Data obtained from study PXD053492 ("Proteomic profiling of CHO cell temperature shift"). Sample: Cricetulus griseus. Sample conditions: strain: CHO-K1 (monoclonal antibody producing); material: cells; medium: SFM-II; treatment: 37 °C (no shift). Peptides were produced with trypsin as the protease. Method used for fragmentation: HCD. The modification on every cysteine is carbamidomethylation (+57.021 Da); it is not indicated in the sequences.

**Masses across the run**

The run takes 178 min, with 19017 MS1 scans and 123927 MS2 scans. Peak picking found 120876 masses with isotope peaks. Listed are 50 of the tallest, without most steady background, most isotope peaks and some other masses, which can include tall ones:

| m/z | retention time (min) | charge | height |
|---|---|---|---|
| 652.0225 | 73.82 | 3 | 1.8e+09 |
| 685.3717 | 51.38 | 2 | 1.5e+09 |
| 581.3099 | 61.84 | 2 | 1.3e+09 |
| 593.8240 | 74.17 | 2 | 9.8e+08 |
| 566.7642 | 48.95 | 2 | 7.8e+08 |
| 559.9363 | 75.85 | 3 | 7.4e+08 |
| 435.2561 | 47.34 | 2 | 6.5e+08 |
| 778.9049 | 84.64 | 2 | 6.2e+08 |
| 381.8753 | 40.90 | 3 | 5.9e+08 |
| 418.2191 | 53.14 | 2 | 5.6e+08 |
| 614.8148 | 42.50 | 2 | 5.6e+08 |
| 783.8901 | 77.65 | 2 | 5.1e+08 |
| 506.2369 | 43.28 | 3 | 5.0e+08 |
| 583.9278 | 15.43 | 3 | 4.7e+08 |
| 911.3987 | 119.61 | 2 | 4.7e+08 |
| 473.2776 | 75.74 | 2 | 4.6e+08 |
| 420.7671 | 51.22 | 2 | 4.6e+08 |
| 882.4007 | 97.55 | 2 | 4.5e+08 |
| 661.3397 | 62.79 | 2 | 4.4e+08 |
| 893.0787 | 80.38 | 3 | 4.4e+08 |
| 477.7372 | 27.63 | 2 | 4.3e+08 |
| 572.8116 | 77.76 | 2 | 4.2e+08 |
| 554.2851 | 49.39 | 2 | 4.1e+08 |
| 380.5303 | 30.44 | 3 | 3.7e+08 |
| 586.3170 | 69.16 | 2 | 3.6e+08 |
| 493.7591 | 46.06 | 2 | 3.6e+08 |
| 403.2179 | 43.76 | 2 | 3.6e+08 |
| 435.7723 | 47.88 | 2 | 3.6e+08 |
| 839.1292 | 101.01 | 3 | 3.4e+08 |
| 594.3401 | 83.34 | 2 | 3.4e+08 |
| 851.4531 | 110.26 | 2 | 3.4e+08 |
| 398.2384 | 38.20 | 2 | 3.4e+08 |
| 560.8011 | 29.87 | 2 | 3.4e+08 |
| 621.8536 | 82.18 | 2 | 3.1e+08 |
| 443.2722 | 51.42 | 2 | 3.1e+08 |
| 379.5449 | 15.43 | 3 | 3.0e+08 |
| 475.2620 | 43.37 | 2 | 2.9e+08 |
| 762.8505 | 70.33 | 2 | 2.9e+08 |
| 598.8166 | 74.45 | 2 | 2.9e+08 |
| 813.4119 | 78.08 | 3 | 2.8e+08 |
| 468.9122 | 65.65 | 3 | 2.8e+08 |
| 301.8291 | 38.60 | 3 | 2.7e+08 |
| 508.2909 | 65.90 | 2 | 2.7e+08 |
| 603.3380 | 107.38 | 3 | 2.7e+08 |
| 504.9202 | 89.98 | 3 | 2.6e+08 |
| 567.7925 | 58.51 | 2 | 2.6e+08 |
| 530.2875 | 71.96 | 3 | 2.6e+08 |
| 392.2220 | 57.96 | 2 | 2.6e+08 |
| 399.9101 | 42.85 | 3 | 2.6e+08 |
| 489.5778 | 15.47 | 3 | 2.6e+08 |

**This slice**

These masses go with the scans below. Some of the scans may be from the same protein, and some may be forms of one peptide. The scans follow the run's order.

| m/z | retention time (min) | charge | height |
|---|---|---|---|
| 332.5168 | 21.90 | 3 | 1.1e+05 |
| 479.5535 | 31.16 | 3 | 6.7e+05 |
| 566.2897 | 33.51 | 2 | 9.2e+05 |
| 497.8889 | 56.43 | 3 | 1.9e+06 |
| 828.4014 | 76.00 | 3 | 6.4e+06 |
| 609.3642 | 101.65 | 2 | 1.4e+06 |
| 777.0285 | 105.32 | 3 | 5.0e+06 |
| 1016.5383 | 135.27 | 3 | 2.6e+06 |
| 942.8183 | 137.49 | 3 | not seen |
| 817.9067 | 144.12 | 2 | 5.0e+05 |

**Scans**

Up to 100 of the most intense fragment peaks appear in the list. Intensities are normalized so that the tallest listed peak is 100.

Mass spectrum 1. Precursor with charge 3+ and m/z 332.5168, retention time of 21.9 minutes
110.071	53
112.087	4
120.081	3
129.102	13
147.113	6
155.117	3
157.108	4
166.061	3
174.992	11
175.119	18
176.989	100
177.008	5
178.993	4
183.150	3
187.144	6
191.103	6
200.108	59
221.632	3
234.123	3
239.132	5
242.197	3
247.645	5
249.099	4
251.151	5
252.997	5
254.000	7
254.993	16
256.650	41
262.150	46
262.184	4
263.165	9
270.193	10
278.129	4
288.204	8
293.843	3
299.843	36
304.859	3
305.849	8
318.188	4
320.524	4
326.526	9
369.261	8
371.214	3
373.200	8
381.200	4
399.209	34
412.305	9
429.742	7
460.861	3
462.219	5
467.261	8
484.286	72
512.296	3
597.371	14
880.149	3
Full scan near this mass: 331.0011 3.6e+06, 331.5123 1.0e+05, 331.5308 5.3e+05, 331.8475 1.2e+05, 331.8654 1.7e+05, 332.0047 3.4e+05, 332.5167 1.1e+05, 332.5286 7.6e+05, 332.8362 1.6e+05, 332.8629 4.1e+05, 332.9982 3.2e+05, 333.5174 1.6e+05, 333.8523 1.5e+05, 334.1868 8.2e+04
Putative IDs: no confident match

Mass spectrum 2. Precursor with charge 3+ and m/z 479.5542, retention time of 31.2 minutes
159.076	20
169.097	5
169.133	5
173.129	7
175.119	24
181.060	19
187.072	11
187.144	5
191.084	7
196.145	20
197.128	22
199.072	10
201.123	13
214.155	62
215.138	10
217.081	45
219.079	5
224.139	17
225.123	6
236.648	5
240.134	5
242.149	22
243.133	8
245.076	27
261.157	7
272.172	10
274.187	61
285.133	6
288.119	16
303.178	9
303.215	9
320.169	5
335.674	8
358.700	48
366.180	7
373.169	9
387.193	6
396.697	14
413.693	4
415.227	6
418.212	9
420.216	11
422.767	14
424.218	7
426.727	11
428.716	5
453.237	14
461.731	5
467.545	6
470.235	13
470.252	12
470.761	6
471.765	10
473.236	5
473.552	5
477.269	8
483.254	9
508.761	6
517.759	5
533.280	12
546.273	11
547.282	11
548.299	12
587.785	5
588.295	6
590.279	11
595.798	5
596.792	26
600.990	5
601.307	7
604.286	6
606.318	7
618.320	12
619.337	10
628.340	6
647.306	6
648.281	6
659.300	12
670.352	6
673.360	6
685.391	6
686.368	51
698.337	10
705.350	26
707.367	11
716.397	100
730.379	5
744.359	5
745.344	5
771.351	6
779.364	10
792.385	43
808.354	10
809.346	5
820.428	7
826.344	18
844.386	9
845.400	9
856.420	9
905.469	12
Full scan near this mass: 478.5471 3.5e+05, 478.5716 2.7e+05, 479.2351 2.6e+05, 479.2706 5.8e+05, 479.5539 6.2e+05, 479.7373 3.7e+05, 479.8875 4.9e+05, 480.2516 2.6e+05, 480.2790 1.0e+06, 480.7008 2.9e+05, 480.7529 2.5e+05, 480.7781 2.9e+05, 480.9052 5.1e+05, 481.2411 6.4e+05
Putative IDs:
* DETGELSSADEKR | 99%
Marked peaks:
217.08 a2
792.39 y7
245.08 b2
705.35 y6
596.79 y11++
175.12 y1
288.12 internal-ETG
396.70 y7++
453.24 y8++
618.32 y5
905.47 y8
547.28 y4
546.27 y10++
303.22 y2
373.17 internal-DEK
415.23 y3-NH3
587.79 y11-H2O++
517.76 y9++
473.55 prec-H2O+++

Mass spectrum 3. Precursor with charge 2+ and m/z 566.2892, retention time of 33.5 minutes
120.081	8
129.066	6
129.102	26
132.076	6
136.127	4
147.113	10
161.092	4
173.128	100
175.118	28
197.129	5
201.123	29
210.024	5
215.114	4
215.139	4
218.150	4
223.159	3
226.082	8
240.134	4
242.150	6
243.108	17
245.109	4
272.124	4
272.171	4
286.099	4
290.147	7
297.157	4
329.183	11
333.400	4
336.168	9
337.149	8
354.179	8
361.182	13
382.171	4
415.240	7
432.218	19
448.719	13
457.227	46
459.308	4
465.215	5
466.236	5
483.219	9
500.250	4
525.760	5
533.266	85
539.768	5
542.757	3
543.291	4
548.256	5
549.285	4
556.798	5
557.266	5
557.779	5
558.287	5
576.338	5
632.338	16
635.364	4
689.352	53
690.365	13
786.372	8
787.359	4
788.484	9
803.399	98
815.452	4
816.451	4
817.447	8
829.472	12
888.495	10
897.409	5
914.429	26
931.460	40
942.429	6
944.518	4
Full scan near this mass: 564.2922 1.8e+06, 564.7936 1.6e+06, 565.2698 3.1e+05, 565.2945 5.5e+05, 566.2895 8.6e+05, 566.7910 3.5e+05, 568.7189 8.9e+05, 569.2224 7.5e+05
Putative IDs:
* SLQNGVTAADR | 99%
Marked peaks:
173.13 a2
803.40 y8
533.27 y5
689.35 y7
457.23 y9-H2O++
931.46 y9
201.12 b2
175.12 y1
914.43 y9-NH3
432.22 y4
243.11 internal-QN
632.34 y6
361.18 y3
329.18 b3
483.22 b5-NH3
786.37 y8-NH3
290.15 y2
242.15 internal-LQ
466.24 y9++
557.78 prec-NH3++
500.25 b5
215.11 internal-QN-CO

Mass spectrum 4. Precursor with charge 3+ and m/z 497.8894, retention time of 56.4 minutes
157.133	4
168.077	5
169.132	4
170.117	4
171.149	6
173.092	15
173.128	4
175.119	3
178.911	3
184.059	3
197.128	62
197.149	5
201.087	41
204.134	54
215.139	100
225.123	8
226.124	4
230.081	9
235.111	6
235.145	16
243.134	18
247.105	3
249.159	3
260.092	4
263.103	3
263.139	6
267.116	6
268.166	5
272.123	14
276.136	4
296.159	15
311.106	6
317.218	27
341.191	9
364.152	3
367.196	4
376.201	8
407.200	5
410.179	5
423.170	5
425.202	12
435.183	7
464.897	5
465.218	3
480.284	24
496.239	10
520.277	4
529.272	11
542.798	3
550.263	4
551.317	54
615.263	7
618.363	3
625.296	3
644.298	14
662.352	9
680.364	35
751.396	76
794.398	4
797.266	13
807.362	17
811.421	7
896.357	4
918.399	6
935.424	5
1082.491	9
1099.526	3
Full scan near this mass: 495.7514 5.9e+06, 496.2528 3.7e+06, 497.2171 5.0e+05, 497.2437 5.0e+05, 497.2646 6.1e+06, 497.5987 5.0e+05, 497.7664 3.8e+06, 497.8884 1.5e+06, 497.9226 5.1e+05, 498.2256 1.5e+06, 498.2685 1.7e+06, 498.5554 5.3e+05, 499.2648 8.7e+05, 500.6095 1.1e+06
Putative IDs: no peptide assigned
Part of the spectrum fits: EIAEAYLGK, charge 2, m/z 497.26; its peaks: y2 204.13, b2 243.13, y3 317.22, y4 480.28, y5 551.32, y6 680.36, y7 751.40

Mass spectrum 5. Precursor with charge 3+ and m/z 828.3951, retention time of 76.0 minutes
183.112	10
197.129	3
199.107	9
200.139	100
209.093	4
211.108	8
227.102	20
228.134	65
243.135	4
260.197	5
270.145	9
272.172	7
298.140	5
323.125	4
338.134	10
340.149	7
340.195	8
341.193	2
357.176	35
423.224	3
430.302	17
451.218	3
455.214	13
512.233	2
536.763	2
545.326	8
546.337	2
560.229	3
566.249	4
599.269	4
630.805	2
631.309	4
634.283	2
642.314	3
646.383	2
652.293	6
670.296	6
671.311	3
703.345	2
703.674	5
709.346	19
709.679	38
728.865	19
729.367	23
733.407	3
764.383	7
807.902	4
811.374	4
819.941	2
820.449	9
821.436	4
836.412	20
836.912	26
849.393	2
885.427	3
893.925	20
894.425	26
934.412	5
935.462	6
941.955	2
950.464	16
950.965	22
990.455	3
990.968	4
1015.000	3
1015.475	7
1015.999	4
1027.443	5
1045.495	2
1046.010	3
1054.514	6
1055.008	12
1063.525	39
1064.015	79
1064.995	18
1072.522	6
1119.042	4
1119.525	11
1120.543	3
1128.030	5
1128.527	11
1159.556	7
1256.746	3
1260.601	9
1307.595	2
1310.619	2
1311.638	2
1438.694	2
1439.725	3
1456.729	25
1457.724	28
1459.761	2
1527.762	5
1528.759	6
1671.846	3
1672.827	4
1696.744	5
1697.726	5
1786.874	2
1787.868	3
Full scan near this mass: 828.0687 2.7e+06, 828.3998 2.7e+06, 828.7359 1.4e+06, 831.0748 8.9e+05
Putative IDs: no peptide assigned

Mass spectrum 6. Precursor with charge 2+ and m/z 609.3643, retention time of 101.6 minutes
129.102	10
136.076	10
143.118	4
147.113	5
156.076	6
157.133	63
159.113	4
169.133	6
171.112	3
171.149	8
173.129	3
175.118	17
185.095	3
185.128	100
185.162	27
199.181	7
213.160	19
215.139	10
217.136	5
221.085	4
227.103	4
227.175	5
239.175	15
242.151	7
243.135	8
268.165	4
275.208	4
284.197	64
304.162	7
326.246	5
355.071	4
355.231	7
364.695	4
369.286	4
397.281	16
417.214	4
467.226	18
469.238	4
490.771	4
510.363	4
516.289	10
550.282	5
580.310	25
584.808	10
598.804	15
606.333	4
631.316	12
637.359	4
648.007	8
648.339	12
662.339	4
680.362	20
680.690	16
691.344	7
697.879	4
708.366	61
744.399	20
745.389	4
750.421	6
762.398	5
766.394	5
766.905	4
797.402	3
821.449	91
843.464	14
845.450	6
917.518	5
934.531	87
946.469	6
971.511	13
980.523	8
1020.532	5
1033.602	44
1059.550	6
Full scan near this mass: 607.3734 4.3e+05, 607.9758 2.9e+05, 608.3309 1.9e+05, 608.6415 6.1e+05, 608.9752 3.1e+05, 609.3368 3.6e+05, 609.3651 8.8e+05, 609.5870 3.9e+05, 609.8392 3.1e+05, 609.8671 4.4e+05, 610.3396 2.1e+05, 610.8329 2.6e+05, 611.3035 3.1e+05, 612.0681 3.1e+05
Putative IDs:
* ALVILQLYER | 99%
Marked peaks:
185.13 b2
821.45 y6
934.53 y7
284.20 b3
157.13 a2
708.37 y5
1033.60 y8
580.31 y4
213.16 internal-LV
467.23 y3
175.12 y1
397.28 b4
136.08 imm Y
199.18 internal-IL-CO
242.15 internal-LQ
304.16 y2
691.34 y5-NH3
355.23 internal-ILQ
227.18 internal-IL
326.25 internal-LVI
917.52 y7-NH3
369.29 a4
510.36 b5

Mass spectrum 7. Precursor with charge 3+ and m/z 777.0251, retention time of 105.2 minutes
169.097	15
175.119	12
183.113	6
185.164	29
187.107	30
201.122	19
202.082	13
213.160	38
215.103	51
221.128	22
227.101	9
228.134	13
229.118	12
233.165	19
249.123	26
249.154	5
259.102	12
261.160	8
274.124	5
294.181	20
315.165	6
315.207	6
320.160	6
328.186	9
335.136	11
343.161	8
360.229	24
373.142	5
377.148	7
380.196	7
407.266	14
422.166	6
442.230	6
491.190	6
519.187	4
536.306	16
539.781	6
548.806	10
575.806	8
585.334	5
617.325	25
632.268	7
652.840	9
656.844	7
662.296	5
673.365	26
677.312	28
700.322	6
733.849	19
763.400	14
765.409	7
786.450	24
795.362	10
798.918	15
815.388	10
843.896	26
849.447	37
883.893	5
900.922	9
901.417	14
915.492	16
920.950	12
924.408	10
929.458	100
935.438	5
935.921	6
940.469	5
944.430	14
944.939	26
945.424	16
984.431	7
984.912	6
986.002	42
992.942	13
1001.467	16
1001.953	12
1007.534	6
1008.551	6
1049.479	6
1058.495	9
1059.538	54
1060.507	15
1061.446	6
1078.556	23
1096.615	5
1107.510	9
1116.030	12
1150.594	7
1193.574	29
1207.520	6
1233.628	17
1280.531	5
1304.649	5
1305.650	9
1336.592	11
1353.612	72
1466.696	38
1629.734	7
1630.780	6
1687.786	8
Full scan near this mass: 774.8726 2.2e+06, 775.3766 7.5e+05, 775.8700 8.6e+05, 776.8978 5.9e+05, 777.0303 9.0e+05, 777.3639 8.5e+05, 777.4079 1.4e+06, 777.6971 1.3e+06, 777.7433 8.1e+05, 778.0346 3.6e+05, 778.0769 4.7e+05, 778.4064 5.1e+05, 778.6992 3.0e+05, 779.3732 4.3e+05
Putative IDs:
* VDLNSNGYICDYELHELFK | 90%
Marked peaks:
1353.61 y10
215.10 b2
1466.70 y11
187.11 a2
1193.57 y9
677.31 y10++
673.37 y5
843.90 y13++
944.94 y15++ isotope
786.45 y6
1078.56 y8
294.18 y2
733.85 y11++
915.49 y7
536.31 y4
901.42 y14++ isotope
407.27 y3
944.43 y15++
992.94 y16-NH3++
259.10 internal-SNG
335.14 internal-NGY
1336.59 y10-NH3
815.39 y12++
328.19 b3
900.92 y14++
343.16 internal-DLN
935.92 y15-NH3++
422.17 internal-SNGY
1049.48 y17-NH3++
442.23 b4
539.78 y8++
315.17 internal-LNS
700.32 b7

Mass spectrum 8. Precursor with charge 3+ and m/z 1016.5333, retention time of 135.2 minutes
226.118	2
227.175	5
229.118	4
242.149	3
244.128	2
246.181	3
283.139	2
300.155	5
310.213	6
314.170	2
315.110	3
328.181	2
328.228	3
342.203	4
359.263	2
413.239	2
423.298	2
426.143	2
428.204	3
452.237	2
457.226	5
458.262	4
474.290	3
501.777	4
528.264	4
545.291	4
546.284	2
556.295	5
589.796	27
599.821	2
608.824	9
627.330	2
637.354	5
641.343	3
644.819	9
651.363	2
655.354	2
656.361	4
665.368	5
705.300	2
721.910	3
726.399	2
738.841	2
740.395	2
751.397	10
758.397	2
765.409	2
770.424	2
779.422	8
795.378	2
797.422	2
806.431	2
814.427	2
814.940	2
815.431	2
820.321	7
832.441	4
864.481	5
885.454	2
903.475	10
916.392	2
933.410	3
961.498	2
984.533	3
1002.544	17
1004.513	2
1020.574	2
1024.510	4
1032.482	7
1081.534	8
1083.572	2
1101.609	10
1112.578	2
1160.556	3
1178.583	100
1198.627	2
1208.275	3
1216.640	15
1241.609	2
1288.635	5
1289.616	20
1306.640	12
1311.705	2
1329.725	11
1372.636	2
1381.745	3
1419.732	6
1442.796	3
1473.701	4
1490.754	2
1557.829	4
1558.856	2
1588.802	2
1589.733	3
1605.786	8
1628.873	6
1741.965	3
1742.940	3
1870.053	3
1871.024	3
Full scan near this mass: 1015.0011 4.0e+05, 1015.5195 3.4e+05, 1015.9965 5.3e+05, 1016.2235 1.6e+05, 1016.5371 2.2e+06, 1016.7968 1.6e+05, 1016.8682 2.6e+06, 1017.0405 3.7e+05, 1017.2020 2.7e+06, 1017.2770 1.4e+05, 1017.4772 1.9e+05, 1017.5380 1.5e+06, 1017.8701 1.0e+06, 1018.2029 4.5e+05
Putative IDs:
* DKTISSSLAVVDLIDAIQPGCINYDLVK | 99%
Marked peaks:
1178.58 y10
589.80 y10++
1289.62 y11-NH3
1002.54 b10
1216.64 b12
1306.64 y11
1329.73 b13
1101.61 b11
751.40 y6
903.48 b9
608.82 b12++
644.82 y11-H2O++
1605.79 y14
1081.53 y9
779.42 b15++
1419.73 y12
1628.87 b16
665.37 b13++
300.16 internal-IDA
227.18 internal-LI
1288.64 y11-H2O
864.48 y7
457.23 internal-DLID
637.35 y5
528.26 b5-NH3
1024.51 y8
832.44 b8
229.12 internal-DL
545.29 b5
1557.83 b15
656.36 b13-H2O++
458.26 b4
342.20 internal-DLI
501.78 b10++
1741.97 b17
242.15 internal-IQ
246.18 y2
721.91 b14++
315.11 internal-PGC
1442.80 b14
984.53 b10-H2O
474.29 y4
283.14 internal-QPG
814.94 b16++
244.13 b2
705.30 internal-PGCINY
314.17 internal-VVD
1198.63 b12-H2O
814.43 b8-H2O
413.24 internal-LIDA
1490.75 y13
599.82 b12-H2O++
770.42 b15-H2O++
359.26 y3
806.43 b16-NH3++
1311.71 b13-H2O
226.12 b2-H2O
452.24 b9++

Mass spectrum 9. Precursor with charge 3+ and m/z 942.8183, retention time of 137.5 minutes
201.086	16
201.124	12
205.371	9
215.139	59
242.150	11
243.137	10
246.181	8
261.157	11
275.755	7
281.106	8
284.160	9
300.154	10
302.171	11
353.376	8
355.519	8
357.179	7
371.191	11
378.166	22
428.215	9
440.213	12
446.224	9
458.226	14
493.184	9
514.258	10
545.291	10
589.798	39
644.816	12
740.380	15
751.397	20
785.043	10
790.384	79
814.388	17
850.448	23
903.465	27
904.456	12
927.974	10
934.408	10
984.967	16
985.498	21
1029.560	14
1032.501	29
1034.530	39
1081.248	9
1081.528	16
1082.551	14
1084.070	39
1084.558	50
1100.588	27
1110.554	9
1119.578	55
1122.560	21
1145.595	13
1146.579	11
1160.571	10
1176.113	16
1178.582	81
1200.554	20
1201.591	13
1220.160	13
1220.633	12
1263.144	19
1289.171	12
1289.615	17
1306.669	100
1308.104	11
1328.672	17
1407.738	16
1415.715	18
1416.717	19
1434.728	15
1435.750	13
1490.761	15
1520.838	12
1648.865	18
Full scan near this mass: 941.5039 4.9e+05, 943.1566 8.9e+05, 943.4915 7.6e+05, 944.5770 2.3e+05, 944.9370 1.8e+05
Compared with scan 8, this peptide measures about 221.14 Da lighter. Shared peaks include that scan's y2, y6, y9, y10, y10++ and y13. Shifted by that mass: scan 8's b16 to 1407.74 (b14 here), b17 to 1520.84 (b15 here).
Putative IDs:
* TISSSLAVVDLIDAIQPGCINYDLVK, carrying a sodium ion in place of a proton (+21.982 Da) at an undetermined site | 90%
Marked peaks:
1306.67 y11
1178.58 y10
215.14 b2
1119.58 y20++
589.80 y10++
1034.53 y18++
1084.07 y19++
751.40 y6
1263.14 y23++
1648.87 b16
814.39 y14++
1289.62 y11-NH3
1407.74 b14
1081.53 y9
1176.11 y21++
1490.76 y13
458.23 b5-H2O
644.82 y11-H2O++
1520.84 b15
201.12 internal-IS
242.15 internal-IQ
371.19 b4-H2O
302.17 b3
1160.57 y10-H2O
284.16 b3-H2O
1110.55 y20-H2O++
246.18 y2

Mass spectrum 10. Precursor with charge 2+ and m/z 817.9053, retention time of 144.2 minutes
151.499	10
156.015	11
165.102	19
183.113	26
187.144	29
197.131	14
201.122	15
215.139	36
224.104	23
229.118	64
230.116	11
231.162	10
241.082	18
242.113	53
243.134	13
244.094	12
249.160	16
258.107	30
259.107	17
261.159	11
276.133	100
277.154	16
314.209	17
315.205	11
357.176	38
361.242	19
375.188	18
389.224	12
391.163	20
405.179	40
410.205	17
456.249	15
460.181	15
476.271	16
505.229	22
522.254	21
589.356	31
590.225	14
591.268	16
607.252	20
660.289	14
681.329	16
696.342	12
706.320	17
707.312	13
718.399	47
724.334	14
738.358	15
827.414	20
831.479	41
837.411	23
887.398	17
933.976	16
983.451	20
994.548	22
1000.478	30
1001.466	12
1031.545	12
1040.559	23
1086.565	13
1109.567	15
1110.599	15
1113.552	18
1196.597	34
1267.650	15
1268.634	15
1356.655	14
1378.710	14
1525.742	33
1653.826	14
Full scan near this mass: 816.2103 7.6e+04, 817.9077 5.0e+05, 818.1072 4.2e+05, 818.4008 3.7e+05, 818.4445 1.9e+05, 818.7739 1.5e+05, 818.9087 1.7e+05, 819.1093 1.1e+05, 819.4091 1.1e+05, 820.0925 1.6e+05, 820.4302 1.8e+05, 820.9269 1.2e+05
Putative IDs:
* ISFNEFVYIFQEV | 99%
Marked peaks:
229.12 y2-H2O
405.18 internal-FQE
357.18 y3-H2O
1000.48 b8
183.11 b2-H2O
837.41 b7
505.23 y4-NH3
522.25 y4
983.45 b8-NH3
1113.55 b9
375.19 y3
410.21 internal-FVY
591.27 b5
201.12 b2
738.36 b6

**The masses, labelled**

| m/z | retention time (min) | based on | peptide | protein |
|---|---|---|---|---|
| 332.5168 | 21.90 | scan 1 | unknown | - |
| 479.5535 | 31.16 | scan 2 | DETGELSSADEKR | Upf1 |
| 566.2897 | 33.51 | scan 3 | SLQNGVTAADR | Upf1 |
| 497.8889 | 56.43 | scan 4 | unknown | - |
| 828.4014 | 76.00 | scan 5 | unknown | - |
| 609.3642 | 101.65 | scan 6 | ALVILQLYER | PLS3 |
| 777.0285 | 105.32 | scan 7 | VDLNSNGYICDYELHELFK | PLS3 |
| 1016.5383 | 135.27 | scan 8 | DKTISSSLAVVDLIDAIQPGCINYDLVK | PLS3 |
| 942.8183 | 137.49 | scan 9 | TISSSLAVVDLIDAIQPGCINYDLVK and a sodium ion in place of a proton (+21.982 Da), position not fixed by the fragments | PLS3 |
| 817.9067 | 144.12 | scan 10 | ISFNEFVYIFQEV | PLS3 |

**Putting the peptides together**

- Scans 2 and 3: 2 peptides of Regulator of nonsense transcripts 1 (Upf1, A0A9J7F8A5). These scans cover residues 595-607 and 733-743 of its 1131 residues.
- Scans 6, 7, 8, 9 and 10: 5 peptides of Plastin-3 (PLS3, O88818). These scans cover residues 24-42, 72-84, 426-435 and 546-573 of its 630 residues.